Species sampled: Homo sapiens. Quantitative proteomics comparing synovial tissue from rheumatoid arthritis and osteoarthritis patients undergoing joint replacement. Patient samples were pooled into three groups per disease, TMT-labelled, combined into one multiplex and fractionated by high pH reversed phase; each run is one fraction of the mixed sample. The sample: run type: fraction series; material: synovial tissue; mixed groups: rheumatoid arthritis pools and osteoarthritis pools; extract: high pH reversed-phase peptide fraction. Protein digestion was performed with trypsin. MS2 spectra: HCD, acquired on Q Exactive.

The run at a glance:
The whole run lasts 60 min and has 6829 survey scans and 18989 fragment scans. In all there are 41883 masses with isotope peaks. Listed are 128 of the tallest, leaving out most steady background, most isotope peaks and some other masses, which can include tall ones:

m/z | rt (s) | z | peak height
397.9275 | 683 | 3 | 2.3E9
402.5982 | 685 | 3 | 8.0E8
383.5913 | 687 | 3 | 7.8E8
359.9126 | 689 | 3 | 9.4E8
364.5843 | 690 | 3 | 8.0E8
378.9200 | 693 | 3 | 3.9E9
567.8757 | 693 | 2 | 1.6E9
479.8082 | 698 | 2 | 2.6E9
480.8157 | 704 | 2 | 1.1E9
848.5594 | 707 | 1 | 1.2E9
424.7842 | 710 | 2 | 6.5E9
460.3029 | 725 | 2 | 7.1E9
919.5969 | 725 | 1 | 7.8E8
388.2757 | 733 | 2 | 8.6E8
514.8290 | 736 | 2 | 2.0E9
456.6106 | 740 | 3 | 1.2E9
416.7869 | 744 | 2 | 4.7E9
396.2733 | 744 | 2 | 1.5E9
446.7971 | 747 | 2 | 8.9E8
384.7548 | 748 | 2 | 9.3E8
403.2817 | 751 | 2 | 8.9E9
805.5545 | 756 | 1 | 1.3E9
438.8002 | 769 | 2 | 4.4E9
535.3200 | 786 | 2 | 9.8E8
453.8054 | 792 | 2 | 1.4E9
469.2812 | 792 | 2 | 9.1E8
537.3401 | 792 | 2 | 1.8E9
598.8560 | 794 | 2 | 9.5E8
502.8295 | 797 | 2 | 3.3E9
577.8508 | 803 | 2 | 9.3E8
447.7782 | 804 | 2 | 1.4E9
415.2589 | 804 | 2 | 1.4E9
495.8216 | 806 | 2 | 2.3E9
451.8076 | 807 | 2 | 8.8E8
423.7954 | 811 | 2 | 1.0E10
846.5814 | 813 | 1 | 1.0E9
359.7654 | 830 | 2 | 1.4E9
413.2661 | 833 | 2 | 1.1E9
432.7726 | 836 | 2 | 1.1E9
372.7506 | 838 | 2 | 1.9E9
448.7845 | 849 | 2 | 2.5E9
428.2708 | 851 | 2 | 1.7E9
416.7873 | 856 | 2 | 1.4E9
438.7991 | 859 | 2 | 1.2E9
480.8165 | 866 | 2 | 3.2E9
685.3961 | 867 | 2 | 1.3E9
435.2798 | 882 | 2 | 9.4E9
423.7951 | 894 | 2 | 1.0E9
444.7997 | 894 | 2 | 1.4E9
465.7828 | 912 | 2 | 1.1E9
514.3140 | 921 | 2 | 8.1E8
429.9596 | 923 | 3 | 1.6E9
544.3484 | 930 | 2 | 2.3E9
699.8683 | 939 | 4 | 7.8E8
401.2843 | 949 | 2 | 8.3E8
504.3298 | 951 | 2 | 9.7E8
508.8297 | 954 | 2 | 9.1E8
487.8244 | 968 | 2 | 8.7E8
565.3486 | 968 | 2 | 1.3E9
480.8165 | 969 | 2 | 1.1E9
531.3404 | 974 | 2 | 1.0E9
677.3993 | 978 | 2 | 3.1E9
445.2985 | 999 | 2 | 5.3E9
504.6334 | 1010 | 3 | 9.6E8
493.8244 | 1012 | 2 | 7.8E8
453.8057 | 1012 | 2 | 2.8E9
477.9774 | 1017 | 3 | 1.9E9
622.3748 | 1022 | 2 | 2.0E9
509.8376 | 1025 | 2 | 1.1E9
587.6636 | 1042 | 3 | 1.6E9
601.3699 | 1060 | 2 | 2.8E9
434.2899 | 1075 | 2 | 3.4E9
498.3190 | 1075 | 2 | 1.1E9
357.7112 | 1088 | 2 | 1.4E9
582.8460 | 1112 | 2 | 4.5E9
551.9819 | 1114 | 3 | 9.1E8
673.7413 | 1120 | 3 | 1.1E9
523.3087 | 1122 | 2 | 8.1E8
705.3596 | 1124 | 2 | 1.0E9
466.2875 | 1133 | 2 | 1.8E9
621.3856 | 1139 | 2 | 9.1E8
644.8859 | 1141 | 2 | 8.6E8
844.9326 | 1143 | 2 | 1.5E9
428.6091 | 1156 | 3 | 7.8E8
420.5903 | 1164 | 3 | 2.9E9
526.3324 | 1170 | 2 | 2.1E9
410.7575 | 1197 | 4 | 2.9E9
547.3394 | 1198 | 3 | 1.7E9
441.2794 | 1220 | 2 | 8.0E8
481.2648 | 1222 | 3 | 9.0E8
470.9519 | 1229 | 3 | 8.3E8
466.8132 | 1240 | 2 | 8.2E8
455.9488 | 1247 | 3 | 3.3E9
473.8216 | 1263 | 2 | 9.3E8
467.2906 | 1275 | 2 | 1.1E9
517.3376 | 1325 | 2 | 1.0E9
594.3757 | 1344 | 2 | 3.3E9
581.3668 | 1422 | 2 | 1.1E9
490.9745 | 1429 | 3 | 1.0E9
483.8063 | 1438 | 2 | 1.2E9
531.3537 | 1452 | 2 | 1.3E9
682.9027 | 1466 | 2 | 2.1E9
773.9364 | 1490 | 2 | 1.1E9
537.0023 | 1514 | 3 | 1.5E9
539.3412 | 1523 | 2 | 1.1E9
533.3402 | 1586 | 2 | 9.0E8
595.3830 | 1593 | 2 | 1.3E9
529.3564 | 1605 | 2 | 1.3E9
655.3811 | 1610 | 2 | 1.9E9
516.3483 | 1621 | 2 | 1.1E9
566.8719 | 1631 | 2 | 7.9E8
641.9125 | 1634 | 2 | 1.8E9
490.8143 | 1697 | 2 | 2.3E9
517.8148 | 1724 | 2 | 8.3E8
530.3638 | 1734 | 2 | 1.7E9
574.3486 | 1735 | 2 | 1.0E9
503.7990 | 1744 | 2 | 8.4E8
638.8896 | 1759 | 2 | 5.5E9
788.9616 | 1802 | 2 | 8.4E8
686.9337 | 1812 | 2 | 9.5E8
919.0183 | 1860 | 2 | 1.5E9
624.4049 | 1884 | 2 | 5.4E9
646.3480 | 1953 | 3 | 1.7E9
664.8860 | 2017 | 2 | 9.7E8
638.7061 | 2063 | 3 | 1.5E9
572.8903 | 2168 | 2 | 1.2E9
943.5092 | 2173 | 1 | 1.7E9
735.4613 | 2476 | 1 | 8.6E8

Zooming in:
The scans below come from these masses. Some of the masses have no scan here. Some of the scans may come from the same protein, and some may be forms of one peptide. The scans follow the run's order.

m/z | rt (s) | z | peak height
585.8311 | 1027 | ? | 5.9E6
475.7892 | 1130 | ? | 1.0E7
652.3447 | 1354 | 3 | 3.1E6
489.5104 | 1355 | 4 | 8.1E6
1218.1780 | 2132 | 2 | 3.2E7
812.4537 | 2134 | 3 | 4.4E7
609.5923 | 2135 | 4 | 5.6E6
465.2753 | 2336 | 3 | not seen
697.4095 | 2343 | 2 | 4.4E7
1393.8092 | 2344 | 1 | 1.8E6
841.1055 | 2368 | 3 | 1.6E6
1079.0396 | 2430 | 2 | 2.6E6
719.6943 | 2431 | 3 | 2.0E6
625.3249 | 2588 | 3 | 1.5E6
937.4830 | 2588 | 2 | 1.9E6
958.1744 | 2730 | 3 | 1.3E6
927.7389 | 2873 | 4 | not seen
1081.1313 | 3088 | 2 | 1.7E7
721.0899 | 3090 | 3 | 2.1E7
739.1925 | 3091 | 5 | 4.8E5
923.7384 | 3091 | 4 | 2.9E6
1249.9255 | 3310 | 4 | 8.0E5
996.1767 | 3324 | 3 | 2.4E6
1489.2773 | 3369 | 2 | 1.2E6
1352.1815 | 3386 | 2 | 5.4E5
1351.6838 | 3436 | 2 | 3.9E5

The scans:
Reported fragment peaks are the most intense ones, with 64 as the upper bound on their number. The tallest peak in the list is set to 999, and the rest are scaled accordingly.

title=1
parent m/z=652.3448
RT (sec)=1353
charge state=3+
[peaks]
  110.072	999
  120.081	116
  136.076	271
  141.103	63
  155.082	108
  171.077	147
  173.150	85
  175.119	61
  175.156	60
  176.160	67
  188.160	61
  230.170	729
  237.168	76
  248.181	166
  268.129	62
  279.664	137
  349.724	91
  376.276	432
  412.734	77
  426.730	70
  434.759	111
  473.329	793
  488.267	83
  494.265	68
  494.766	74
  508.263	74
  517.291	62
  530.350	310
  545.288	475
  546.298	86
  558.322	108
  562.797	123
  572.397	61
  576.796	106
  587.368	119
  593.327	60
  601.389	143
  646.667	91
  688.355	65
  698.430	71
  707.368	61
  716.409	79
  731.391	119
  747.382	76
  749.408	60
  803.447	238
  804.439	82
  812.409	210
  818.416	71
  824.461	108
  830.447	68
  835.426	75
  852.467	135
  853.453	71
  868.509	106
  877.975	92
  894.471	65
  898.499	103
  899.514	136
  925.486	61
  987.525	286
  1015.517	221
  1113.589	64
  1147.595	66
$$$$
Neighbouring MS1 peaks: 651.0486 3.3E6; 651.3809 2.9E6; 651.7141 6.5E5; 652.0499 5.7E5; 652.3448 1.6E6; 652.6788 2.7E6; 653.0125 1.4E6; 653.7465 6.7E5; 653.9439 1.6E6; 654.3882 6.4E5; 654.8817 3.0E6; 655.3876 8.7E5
Proposed peptide: [+229.1629]-RGDFFYHSENPK[+229.1629]
How sure: confident, 99%
Ion assignments: y1+ at 376.28, y2+ at 473.33, y2++ at 237.17, y3+ at 587.37, y4+ at 716.41, y5+ at 803.45, b3+ at 558.32, b3++ at 279.66, b5+ at 852.47, b5++ at 426.73, b6+ at 1015.52, b6++ at 508.26, b7++ at 576.80, b4-NH3+ at 688.36, b5-NH3+ at 835.43, a5+ at 824.46, a6+ at 987.53, precursor-NH3+++ at 646.67, imm(H) at 110.07, imm(F) at 120.08, imm(Y) at 136.08, tag ion at 230.17

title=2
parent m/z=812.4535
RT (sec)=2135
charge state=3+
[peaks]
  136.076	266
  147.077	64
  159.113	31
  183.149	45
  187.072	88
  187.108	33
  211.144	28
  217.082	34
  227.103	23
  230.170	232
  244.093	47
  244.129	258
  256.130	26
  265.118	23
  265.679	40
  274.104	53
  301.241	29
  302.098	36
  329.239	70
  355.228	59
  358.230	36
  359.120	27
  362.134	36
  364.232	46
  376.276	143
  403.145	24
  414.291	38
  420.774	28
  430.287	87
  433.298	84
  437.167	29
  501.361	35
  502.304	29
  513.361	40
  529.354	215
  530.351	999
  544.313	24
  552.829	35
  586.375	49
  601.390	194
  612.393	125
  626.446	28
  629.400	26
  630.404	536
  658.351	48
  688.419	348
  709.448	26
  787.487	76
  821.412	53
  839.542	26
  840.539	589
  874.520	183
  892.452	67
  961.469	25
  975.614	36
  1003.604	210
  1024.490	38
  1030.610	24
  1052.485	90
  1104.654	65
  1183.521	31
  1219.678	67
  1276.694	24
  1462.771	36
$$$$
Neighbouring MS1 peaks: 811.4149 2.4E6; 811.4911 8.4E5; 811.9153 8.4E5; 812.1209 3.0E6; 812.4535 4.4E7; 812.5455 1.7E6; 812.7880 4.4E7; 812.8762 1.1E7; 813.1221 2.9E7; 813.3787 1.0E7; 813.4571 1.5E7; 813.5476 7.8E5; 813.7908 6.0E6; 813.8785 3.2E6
Proposed peptide: [+229.1629]-VTVTPIYTDGEGVSVSAPGK[+229.1629]
How sure: confident, 99%
Ion assignments: y1+ at 376.28, y2+ at 433.30, y3+ at 530.35, y3++ at 265.68, y4+ at 601.39, y5+ at 688.42, y6+ at 787.49, y7+ at 874.52, y9+ at 1030.61, b1+ at 329.24, b2+ at 430.29, b3+ at 529.35, b4+ at 630.40, b6+ at 840.54, b7+ at 1003.60, b8+ at 1104.65, b9+ at 1219.68, b10+ at 1276.69, b12+ at 1462.77, b4-H2O+ at 612.39, b5-H2O+ at 709.45, a1+ at 301.24, a3+ at 501.36, a7+ at 975.61, int VS-CO at 159.11, int PI-CO at 183.15, int GE at 187.07, int VS at 187.11, int PI at 211.14, int TD at 217.08, int GEG at 244.09, int GVS at 244.13, int SAP at 256.13, int YT at 265.12, int TDG at 274.10, int DGE at 302.10, int DGEG at 359.12, int TDGE at 403.15, int YTDG at 437.17, imm(Y) at 136.08, tag ion at 230.17

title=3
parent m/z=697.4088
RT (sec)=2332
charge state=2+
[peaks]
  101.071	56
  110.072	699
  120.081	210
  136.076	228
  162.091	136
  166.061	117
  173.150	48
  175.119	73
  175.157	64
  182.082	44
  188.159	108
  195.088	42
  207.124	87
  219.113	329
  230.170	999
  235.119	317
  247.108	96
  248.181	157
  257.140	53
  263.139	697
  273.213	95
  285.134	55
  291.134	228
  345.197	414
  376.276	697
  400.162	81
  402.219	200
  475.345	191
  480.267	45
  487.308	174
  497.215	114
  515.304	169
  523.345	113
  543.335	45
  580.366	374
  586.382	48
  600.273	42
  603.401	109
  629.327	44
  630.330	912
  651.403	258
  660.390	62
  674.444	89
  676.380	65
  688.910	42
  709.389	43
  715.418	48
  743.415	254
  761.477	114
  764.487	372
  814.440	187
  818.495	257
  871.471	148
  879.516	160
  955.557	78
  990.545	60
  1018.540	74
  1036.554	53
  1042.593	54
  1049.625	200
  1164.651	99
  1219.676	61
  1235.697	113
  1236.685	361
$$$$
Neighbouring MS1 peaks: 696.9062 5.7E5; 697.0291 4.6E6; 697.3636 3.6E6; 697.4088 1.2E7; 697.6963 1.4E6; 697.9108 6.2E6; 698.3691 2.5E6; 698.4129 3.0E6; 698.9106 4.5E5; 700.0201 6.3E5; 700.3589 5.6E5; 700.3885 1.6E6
Proposed peptide: [+229.1629]-DGIDLAGFK[+229.1629]
How sure: confident, 99%
Ion assignments: y1+ at 376.28, y2+ at 523.35, y3+ at 580.37, y4+ at 651.40, y5+ at 764.49, y6+ at 879.52, y8+ at 1049.63, b1+ at 345.20, b2+ at 402.22, b3+ at 515.30, b4+ at 630.33, b5+ at 743.42, b7+ at 871.47, b8+ at 1018.54, a3+ at 487.31, a5+ at 715.42, a8+ at 990.55, imm(F) at 120.08, tag ion at 230.17

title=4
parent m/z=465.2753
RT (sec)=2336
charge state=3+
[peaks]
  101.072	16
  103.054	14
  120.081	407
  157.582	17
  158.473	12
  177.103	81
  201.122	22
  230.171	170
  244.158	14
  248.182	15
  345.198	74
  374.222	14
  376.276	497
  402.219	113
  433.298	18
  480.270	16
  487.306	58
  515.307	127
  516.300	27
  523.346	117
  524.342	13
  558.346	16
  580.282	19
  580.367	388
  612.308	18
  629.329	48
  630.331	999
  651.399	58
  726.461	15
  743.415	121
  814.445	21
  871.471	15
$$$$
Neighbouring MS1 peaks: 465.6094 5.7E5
Same neutral mass as scan 3, in a different charge state and at about the same time. Recurring here: that scan's b3+, b4+, b5+, b7+, y1+, y2+, y3+ and y4+.
Proposed peptide: [+229.1629]-DGIDLAGFK[+229.1629]
How sure: confident, 99%
Ion assignments: y1+ at 376.28, y2+ at 523.35, y3+ at 580.37, y4+ at 651.40, b1+ at 345.20, b2+ at 402.22, b3+ at 515.31, b4+ at 630.33, b5+ at 743.42, b6+ at 814.45, b7+ at 871.47, a2+ at 374.22, a3+ at 487.31, imm(F) at 120.08, tag ion at 230.17

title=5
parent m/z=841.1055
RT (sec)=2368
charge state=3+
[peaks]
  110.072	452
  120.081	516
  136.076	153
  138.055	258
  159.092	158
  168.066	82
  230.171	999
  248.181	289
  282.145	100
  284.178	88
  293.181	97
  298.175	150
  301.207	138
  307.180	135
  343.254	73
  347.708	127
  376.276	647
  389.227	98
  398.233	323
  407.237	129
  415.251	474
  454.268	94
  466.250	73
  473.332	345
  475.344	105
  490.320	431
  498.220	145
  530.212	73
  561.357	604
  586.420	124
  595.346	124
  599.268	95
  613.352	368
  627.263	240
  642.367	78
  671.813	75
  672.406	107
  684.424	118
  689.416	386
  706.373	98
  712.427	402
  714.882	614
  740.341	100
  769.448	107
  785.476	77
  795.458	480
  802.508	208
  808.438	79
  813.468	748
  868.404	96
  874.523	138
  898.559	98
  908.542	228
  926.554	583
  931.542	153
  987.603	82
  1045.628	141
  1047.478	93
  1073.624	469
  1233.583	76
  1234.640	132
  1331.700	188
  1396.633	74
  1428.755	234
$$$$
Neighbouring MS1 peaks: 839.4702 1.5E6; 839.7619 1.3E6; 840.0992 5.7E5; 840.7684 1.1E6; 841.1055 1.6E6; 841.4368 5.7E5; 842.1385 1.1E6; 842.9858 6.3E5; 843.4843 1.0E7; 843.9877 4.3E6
Proposed peptide: [+229.1629]-ESPVC[+57.0215]TSGWYHLAEAQVK[+229.1629] as its M+1 isotope
How sure: likely, 75%
Ion assignments: y1+ at 376.28, y2+ at 475.34, y6+ at 874.52, y7+ at 987.60, b4+ at 642.37, b9+ at 1233.58, b10+ at 1396.63, y5-H2O+ at 785.48, imm(H) at 110.07, imm(Y) at 136.08, imm(W) at 159.09, tag ion at 230.17

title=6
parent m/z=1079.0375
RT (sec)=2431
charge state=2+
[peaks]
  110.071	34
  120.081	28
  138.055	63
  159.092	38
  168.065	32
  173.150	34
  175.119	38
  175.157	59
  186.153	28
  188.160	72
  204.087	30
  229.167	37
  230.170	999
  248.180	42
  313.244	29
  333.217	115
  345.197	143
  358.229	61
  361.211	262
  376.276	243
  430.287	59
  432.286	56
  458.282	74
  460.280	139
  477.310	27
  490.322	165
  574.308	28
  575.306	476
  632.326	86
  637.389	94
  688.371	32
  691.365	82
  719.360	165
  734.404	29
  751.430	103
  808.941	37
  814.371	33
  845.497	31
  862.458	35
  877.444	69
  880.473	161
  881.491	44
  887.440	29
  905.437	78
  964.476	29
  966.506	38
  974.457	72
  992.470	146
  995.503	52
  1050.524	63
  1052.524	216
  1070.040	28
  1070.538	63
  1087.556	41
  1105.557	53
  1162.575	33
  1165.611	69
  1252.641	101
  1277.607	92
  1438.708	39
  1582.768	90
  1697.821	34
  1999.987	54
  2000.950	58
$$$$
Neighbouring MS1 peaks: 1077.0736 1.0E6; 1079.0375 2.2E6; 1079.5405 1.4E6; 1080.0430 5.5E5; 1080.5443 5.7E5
Proposed peptide: [+229.1629]-MVDGSWSIGDENFNK[+229.1629]
How sure: confident, 99%
Ion assignments: y1+ at 376.28, y2+ at 490.32, y3+ at 637.39, y4+ at 751.43, y5+ at 880.47, y6+ at 995.50, y7+ at 1052.52, y8+ at 1165.61, y9+ at 1252.64, y10+ at 1438.71, y12+ at 1582.77, b1+ at 361.21, b2+ at 460.28, b3+ at 575.31, b4+ at 632.33, b5+ at 719.36, b6+ at 905.44, b7+ at 992.47, b8+ at 1105.56, b9+ at 1162.58, b10+ at 1277.61, y4-NH3+ at 734.40, y5-H2O+ at 862.46, y8-H2O++ at 574.31, b7-H2O+ at 974.46, b8-H2O+ at 1087.56, a1+ at 333.22, a2+ at 432.29, a5+ at 691.37, a6+ at 877.44, a7+ at 964.48, precursor-H2O++ at 1070.04, precursor-NH3++ at 1070.54, imm(F) at 120.08, imm(W) at 159.09, tag ion at 230.17

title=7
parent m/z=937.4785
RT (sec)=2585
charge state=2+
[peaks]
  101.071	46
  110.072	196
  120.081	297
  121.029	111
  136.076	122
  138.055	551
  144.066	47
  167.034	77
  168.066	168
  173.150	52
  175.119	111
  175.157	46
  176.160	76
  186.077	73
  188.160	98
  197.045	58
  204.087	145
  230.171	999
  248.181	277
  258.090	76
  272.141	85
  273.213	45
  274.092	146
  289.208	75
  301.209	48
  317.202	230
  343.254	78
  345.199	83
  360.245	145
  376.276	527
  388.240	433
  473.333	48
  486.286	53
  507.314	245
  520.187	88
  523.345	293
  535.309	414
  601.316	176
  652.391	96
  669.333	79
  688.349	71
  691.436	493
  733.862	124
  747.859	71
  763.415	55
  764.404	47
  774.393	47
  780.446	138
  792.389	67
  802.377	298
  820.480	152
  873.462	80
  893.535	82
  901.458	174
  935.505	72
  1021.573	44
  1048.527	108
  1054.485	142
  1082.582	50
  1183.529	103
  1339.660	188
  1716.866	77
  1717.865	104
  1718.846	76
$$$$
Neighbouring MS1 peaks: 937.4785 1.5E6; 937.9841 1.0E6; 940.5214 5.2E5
Proposed peptide: [+229.1629]-SAFPC[+57.0215]FDEPAFK[+229.1629]
How sure: probable, 90%
Ion assignments: y1+ at 376.28, y2+ at 523.35, y4+ at 691.44, y5+ at 820.48, y6+ at 935.51, y7+ at 1082.58, y9+ at 1339.66, b1+ at 317.20, b2+ at 388.24, b3+ at 535.31, b5+ at 792.39, b7+ at 1054.49, b8+ at 1183.53, a1+ at 289.21, a2+ at 360.25, a3+ at 507.31, int PC[+57.0215] at 258.09, int PC[+57.0215]FD at 520.19, imm(F) at 120.08, tag ion at 230.17

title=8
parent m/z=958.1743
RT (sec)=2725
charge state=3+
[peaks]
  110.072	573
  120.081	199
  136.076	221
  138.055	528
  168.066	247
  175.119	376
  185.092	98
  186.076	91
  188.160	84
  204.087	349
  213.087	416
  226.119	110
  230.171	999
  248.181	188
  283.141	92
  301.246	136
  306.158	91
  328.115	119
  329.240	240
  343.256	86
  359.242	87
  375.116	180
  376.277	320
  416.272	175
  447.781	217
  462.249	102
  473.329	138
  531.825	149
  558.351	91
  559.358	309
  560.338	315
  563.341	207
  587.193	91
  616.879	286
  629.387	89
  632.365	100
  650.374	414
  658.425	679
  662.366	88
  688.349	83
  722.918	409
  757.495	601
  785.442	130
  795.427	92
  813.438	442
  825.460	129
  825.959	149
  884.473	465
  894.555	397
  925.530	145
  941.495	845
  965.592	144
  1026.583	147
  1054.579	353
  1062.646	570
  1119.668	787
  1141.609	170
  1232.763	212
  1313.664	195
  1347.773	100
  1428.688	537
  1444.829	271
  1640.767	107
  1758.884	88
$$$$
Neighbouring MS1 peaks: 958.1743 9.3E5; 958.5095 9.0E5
Proposed peptide: [+229.1629]-VSFSYAGLSGDDPDLGPAHVVTVIAR
How sure: confident, 99%
Ion assignments: y1+ at 175.12, y3+ at 359.24, y5+ at 559.36, y6+ at 658.43, y7+ at 757.50, y8+ at 894.56, y8++ at 447.78, y9+ at 965.59, y10+ at 1062.65, y10++ at 531.83, y11+ at 1119.67, y11++ at 560.34, y12++ at 616.88, y13+ at 1347.77, y14+ at 1444.83, y14++ at 722.92, b1+ at 329.24, b2+ at 416.27, b3+ at 563.34, b4+ at 650.37, b5+ at 813.44, b6+ at 884.47, b7+ at 941.50, b8+ at 1054.58, b9+ at 1141.61, b11+ at 1313.66, b12+ at 1428.69, b14+ at 1640.77, b4-H2O+ at 632.37, b5-H2O+ at 795.43, a1+ at 301.25, a5+ at 785.44, a8+ at 1026.58, int DP-CO at 185.09, int DP at 213.09, int GPA at 226.12, int PAH at 306.16, int DDP at 328.12, int SGDD at 375.12, imm(H) at 110.07, imm(F) at 120.08, imm(Y) at 136.08, tag ion at 230.17

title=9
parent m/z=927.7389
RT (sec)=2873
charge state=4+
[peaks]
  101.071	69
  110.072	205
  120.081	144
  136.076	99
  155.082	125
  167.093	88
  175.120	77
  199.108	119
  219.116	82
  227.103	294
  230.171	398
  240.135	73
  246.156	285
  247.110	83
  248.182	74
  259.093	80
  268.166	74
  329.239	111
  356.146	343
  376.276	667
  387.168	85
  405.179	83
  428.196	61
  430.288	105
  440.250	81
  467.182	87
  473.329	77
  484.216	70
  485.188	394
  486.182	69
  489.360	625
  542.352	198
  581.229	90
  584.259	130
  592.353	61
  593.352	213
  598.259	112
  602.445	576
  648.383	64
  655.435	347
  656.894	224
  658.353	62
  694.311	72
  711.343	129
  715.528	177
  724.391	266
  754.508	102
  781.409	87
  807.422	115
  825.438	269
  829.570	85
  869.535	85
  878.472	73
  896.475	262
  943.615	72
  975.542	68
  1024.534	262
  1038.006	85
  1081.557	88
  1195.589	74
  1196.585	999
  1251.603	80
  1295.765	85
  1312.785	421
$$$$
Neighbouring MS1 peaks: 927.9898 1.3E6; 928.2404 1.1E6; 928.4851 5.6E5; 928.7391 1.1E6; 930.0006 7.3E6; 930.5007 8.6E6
Proposed peptide: [+229.1629]-VTYMTAQGDPEEEVIGTVM[+15.9949]VPGSQNNLLLK[+229.1629]
How sure: likely, 65%
Next best: [+229.1629]-VTYMTAQGDP[+15.9949]EEEVIGTVMVPGSQNNLLLK[+229.1629], unlikely, 35%
Localization is not certain.
Ion assignments for the leading candidate: y1+ at 376.28, y2+ at 489.36, y3+ at 602.45, y4+ at 715.53, y5+ at 829.57, y6+ at 943.62, y10+ at 1312.79, y10++ at 656.89, b1+ at 329.24, b2+ at 430.29, b3+ at 593.35, b4+ at 724.39, b5+ at 825.44, b6+ at 896.48, b7+ at 1024.53, b8+ at 1081.56, b9+ at 1196.59, y10-NH3+ at 1295.77, y10-NH3++ at 648.38, b5-H2O+ at 807.42, b6-H2O+ at 878.47, int PG at 155.08, int PE-CO at 199.11, int VM[+15.9949]-CO at 219.12, int PE at 227.10, int VM[+15.9949] at 247.11, int EE at 259.09, int PEE at 356.15, int GTVM[+15.9949] at 405.18, int PGSQN at 484.22, int PEEE at 485.19, int PEEEV at 584.26, int PGSQNN at 598.26, imm(Q) at 101.07, imm(Y) at 136.08, tag ion at 230.17

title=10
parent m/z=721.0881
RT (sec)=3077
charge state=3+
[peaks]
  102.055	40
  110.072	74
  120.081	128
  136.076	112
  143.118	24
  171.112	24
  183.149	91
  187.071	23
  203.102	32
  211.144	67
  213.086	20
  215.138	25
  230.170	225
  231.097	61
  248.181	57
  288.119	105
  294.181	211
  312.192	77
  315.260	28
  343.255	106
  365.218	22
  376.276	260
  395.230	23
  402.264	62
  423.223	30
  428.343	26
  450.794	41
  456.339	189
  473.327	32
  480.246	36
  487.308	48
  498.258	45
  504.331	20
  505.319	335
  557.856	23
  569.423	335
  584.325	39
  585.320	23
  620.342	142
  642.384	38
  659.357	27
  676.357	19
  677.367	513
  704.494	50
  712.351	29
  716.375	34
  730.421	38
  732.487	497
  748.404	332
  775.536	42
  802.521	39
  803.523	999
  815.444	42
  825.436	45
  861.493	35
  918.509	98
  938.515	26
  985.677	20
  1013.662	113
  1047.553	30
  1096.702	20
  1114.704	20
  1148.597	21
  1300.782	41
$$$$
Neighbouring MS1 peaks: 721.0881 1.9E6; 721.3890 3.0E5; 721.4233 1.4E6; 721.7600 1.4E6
Proposed peptide: [+229.1629]-LILYAPLTEGLAGDEK[+229.1629]
How sure: confident, 99%
Ion assignments: y1+ at 376.28, y2+ at 505.32, y3+ at 620.34, y4+ at 677.37, y5+ at 748.40, y6+ at 861.49, y7+ at 918.51, y8+ at 1047.55, y9+ at 1148.60, b1+ at 343.26, b2+ at 456.34, b3+ at 569.42, b4+ at 732.49, b5+ at 803.52, b7+ at 1013.66, b8+ at 1114.70, b10+ at 1300.78, y2-H2O+ at 487.31, y4-H2O+ at 659.36, b8-H2O+ at 1096.70, a1+ at 315.26, a2+ at 428.34, a4+ at 704.49, int GL-CO at 143.12, int GL at 171.11, int PL-CO at 183.15, int EG at 187.07, int TE-CO at 203.10, int PL at 211.14, int TE-H2O at 213.09, int LT at 215.14, int TE at 231.10, int TEG at 288.12, int PLT-H2O at 294.18, int PLT at 312.19, int PLTEG at 498.26, imm(E) at 102.06, imm(Y) at 136.08, tag ion at 230.17

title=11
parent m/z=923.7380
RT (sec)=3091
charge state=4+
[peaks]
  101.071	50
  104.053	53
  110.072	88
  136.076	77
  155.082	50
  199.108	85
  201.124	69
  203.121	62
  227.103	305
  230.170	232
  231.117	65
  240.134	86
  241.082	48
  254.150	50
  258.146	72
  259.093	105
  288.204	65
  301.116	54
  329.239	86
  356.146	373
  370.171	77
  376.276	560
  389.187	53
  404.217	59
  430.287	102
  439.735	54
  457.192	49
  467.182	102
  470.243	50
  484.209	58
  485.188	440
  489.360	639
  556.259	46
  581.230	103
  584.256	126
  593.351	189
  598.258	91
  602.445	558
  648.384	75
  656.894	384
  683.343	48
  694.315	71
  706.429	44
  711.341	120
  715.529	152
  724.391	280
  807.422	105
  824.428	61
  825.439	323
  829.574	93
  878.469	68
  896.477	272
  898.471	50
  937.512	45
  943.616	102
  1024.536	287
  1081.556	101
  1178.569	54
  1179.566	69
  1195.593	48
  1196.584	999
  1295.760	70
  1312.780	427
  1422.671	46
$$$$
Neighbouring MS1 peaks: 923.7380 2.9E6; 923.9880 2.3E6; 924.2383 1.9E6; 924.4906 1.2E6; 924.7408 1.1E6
Proposed peptide: [+229.1629]-VTYMTAQGDPEEEVIGTVMVPGSQNNLLLK[+229.1629]
How sure: confident, 99%
Ion assignments: y1+ at 376.28, y2+ at 489.36, y3+ at 602.45, y4+ at 715.53, y5+ at 829.57, y6+ at 943.62, y10+ at 1312.78, y10++ at 656.89, y11++ at 706.43, b1+ at 329.24, b2+ at 430.29, b3+ at 593.35, b4+ at 724.39, b5+ at 825.44, b6+ at 896.48, b7+ at 1024.54, b8+ at 1081.56, b9+ at 1196.58, b11+ at 1422.67, y10-NH3+ at 1295.76, y10-NH3++ at 648.38, b5-H2O+ at 807.42, b6-H2O+ at 878.47, b9-H2O+ at 1178.57, b9-NH3+ at 1179.57, int PG at 155.08, int PE-CO at 199.11, int TV at 201.12, int VM-CO at 203.12, int PE at 227.10, int VM at 231.12, int GTV-H2O at 240.13, int EE-H2O at 241.08, int VPG at 254.15, int GTV at 258.15, int EE at 259.09, int QGD at 301.12, int PEE at 356.15, int PGSQ at 370.17, int GTVM at 389.19, int PEEE at 485.19, int PEEEV at 584.26, int PGSQNN at 598.26, imm(Q) at 101.07, imm(M) at 104.05, imm(Y) at 136.08, tag ion at 230.17

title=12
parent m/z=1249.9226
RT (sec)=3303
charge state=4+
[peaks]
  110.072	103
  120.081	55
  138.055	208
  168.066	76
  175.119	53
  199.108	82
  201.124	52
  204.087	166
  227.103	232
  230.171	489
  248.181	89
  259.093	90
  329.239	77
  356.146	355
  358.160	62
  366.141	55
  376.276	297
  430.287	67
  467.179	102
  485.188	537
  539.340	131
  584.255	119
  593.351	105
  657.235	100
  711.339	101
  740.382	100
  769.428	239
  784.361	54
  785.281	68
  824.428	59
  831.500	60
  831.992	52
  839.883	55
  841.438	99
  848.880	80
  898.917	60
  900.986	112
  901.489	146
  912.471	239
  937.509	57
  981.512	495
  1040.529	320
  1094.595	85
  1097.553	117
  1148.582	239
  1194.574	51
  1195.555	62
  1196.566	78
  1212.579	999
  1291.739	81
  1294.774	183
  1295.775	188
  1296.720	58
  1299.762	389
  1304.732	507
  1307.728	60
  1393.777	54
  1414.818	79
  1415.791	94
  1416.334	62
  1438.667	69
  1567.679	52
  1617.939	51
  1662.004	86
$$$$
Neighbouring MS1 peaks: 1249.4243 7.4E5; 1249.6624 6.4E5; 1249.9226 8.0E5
Proposed peptide: [+229.1629]-VTYM[+15.9949]TAQGDPEEEVIGTVMVPGSQNNLLLK[+229.1629]PLLPDTEYK[+229.1629] as its M+3 isotope
How sure: confident, 98%
Ion assignments: y1+ at 376.28, y2+ at 539.34, y4+ at 769.43, y6+ at 981.51, y7+ at 1094.60, y9+ at 1304.73, y10+ at 1662.00, y10++ at 831.50, y19++ at 1299.76, y21++ at 1414.82, b1+ at 329.24, b2+ at 430.29, b3+ at 593.35, b4+ at 740.38, b5+ at 841.44, b6+ at 912.47, b7+ at 1040.53, b8+ at 1097.55, b9+ at 1212.58, b11+ at 1438.67, b9-CH4SO+ at 1148.58, b9-H2O+ at 1194.57, b9-NH3+ at 1195.56, int PE-CO at 199.11, int TV at 201.12, int PE at 227.10, int EE at 259.09, int PEE at 356.15, int EEV at 358.16, int PEEE at 485.19, int PEEEV at 584.26, tag ion at 230.17, b9-NH3+ M+1 at 1196.57

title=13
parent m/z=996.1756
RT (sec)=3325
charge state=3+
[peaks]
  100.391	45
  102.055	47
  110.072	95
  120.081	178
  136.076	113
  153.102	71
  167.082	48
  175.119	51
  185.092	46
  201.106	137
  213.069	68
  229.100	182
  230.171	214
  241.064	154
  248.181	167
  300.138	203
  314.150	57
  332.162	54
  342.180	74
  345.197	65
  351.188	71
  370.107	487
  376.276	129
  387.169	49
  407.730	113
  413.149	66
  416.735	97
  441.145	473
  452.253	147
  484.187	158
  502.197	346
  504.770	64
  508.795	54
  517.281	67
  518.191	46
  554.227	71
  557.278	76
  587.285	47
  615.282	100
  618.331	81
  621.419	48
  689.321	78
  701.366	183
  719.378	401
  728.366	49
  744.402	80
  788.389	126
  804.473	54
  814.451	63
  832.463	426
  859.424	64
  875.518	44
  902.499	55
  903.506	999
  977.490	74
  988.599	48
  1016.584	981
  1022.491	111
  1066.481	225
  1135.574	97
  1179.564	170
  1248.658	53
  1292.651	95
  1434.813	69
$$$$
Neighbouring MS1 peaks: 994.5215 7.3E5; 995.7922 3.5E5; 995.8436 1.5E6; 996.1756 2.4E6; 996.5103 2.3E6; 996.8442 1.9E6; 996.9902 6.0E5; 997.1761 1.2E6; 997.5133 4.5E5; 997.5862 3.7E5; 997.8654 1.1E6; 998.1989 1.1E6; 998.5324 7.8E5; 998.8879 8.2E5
Proposed peptide: [+229.1629]-GTETTLALPMASDLLLYDVTENSM[+15.9949]R
How sure: possible, 55%
Next best: [+229.1629]-GTETTLALPM[+15.9949]ASDLLLYDVTENSMR, unlikely, 35%
Localization is not certain.
Ion assignments for the leading candidate: y1+ at 175.12, b3+ at 517.28, b4+ at 618.33, b5+ at 719.38, b6+ at 832.46, b7+ at 903.51, b8+ at 1016.58, y6-CH4SO+ at 689.32, y7-CH4SO+ at 788.39, y9-CH4SO+ at 1066.48, y10-CH4SO+ at 1179.56, y11-CH4SO+ at 1292.65, b5-H2O+ at 701.37, b6-H2O+ at 814.45, a6+ at 804.47, int PMA at 300.14, int PMAS at 387.17, int PMASD at 502.20, int PMASDL at 615.28, imm(E) at 102.06, imm(Y) at 136.08, tag ion at 230.17

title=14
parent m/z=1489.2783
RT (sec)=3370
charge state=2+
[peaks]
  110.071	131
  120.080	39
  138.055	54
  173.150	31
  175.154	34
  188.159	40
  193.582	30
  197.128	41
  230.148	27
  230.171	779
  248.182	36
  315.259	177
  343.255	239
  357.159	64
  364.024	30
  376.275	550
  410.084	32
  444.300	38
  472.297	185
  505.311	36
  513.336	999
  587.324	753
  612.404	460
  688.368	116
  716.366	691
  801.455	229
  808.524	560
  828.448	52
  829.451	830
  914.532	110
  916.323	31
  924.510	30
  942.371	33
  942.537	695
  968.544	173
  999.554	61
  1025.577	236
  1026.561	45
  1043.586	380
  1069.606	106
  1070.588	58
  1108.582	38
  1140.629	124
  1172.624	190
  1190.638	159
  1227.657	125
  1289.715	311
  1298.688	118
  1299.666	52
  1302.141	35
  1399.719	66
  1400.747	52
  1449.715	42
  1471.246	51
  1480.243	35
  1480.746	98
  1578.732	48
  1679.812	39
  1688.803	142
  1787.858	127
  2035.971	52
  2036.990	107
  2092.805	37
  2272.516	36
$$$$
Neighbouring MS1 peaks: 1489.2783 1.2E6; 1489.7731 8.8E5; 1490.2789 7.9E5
Proposed peptide: [+229.1629]-IEDELITFVC[+57.0215]ETASATC[+57.0215]PVVHK[+229.1629]
How sure: confident, 99%
Ion assignments: y1+ at 376.28, y2+ at 513.34, y3+ at 612.40, y5+ at 808.52, y6+ at 968.54, y7+ at 1069.61, y8+ at 1140.63, y9+ at 1227.66, y10+ at 1298.69, y13+ at 1688.80, b1+ at 343.26, b2+ at 472.30, b3+ at 587.32, b4+ at 716.37, b5+ at 829.45, b6+ at 942.54, b7+ at 1043.59, b8+ at 1190.64, b9+ at 1289.72, b12+ at 1679.81, b6-H2O+ at 924.51, b7-H2O+ at 1025.58, b8-H2O+ at 1172.62, a1+ at 315.26, a2+ at 444.30, a4+ at 688.37, a5+ at 801.46, precursor-H2O++ at 1480.24, precursor-NH3++ at 1480.75, int PV at 197.13, int C[+57.0215]PV at 357.16, imm(H) at 110.07, imm(F) at 120.08, tag ion at 230.17

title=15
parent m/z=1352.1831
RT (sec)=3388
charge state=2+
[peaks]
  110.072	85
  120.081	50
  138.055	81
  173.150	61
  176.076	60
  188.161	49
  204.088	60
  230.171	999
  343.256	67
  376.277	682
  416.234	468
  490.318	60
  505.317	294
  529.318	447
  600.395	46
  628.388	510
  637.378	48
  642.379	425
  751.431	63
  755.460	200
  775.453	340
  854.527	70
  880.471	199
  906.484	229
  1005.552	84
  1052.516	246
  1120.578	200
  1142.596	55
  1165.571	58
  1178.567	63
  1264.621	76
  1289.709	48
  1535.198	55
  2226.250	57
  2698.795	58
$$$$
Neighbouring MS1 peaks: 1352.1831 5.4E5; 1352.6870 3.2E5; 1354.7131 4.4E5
Proposed peptide: [+229.1629]-ADLVFMVDGSWSIGDENFNK[+229.1629] as its M+1 isotope
How sure: confident, 99%
Ion assignments: y1+ at 376.28, y2+ at 490.32, y3+ at 637.38, y4+ at 751.43, y5+ at 880.47, y7+ at 1052.52, b2+ at 416.23, b3+ at 529.32, b4+ at 628.39, b5+ at 775.45, b6+ at 906.48, b7+ at 1005.55, b8+ at 1120.58, b10+ at 1264.62, imm(F) at 120.08, tag ion at 230.17

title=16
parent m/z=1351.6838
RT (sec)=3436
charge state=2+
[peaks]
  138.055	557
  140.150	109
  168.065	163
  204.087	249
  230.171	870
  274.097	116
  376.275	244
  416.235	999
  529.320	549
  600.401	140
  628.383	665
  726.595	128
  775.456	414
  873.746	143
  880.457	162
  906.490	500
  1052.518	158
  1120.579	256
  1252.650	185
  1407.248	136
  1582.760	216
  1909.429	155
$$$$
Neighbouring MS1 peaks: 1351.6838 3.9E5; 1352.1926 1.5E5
Relative to scan 6, this peptide measures about 545.29 Da heavier. Recurring here: scan 6's y1+, y5+, y7+, y9+ and y12+. Moved by the same mass: scan 6's b1+ to 906.49 (b6+ here), b3+ to 1120.58 (b8+ here).
Proposed peptide: [+229.1629]-ADLVFMVDGSWSIGDENFNK[+229.1629]
How sure: confident, 99%
Ion assignments: y1+ at 376.28, y5+ at 880.46, y7+ at 1052.52, y9+ at 1252.65, y12+ at 1582.76, b2+ at 416.24, b3+ at 529.32, b4+ at 628.38, b5+ at 775.46, b6+ at 906.49, b8+ at 1120.58, tag ion at 230.17

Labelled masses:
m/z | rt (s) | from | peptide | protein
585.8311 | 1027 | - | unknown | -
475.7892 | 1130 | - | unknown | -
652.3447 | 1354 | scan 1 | [+229.1629]-RGDFFYHSENPK[+229.1629] | TMEM43
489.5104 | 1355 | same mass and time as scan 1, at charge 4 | [+229.1629]-RGDFFYHSENPK[+229.1629] | TMEM43
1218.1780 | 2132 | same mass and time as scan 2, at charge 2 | [+229.1629]-VTVTPIYTDGEGVSVSAPGK[+229.1629] | COL14A1
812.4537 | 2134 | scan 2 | [+229.1629]-VTVTPIYTDGEGVSVSAPGK[+229.1629] | COL14A1
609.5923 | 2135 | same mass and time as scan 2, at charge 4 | [+229.1629]-VTVTPIYTDGEGVSVSAPGK[+229.1629] | COL14A1
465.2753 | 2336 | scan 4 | [+229.1629]-DGIDLAGFK[+229.1629] | COL14A1
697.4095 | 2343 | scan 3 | [+229.1629]-DGIDLAGFK[+229.1629] | COL14A1
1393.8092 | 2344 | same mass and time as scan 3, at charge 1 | [+229.1629]-DGIDLAGFK[+229.1629] | COL14A1
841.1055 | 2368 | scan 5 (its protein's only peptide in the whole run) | [+229.1629]-ESPVC[+57.0215]TSGWYHLAEAQVK[+229.1629] as its M+1 isotope (uncertain) | SKIC3, if the peptide is right (rests on one peptide)
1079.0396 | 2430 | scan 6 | [+229.1629]-MVDGSWSIGDENFNK[+229.1629] | COL14A1
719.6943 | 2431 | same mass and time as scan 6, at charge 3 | [+229.1629]-MVDGSWSIGDENFNK[+229.1629] | COL14A1
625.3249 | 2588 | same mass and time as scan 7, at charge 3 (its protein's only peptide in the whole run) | [+229.1629]-SAFPC[+57.0215]FDEPAFK[+229.1629] | LNPEP (rests on one peptide)
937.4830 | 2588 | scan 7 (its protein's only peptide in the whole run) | [+229.1629]-SAFPC[+57.0215]FDEPAFK[+229.1629] | LNPEP (rests on one peptide)
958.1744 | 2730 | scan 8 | [+229.1629]-VSFSYAGLSGDDPDLGPAHVVTVIAR | TMEM43
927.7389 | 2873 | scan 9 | [+229.1629]-VTYMTAQGDPEEEVIGTVM[+15.9949]VPGSQNNLLLK[+229.1629] (site uncertain) | COL14A1
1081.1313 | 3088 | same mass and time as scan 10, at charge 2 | [+229.1629]-LILYAPLTEGLAGDEK[+229.1629] | COL14A1
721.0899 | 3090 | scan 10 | [+229.1629]-LILYAPLTEGLAGDEK[+229.1629] | COL14A1
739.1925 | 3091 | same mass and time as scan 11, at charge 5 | [+229.1629]-VTYMTAQGDPEEEVIGTVMVPGSQNNLLLK[+229.1629] | COL14A1
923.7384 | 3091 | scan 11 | [+229.1629]-VTYMTAQGDPEEEVIGTVMVPGSQNNLLLK[+229.1629] | COL14A1
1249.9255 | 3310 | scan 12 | [+229.1629]-VTYM[+15.9949]TAQGDPEEEVIGTVMVPGSQNNLLLK[+229.1629]PLLPDTEYK[+229.1629] as its M+3 isotope | COL14A1
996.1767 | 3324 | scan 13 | [+229.1629]-GTETTLALPMASDLLLYDVTENSM[+15.9949]R (site uncertain) | COL14A1
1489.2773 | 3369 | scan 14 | [+229.1629]-IEDELITFVC[+57.0215]ETASATC[+57.0215]PVVHK[+229.1629] | COL14A1
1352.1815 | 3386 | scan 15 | [+229.1629]-ADLVFMVDGSWSIGDENFNK[+229.1629] as its M+1 isotope | COL14A1
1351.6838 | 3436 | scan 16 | [+229.1629]-ADLVFMVDGSWSIGDENFNK[+229.1629] | COL14A1

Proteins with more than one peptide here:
- Scans 1 and 8: 2 peptides of Transmembrane protein 43 (TMEM43, Q9BTV4). These scans cover residues 221-232 and 241-266 of its 400 residues.
- Scans 2, 3, 4, 6, 9, 10, 11, 12, 13, 14, 15 and 16: 9 peptides of Collagen alpha-1(XIV) chain (COL14A1, Q05707). These scans cover residues 436-460, 473-488, 767-825, 1031-1050 and 1201-1231 of its 1796 residues.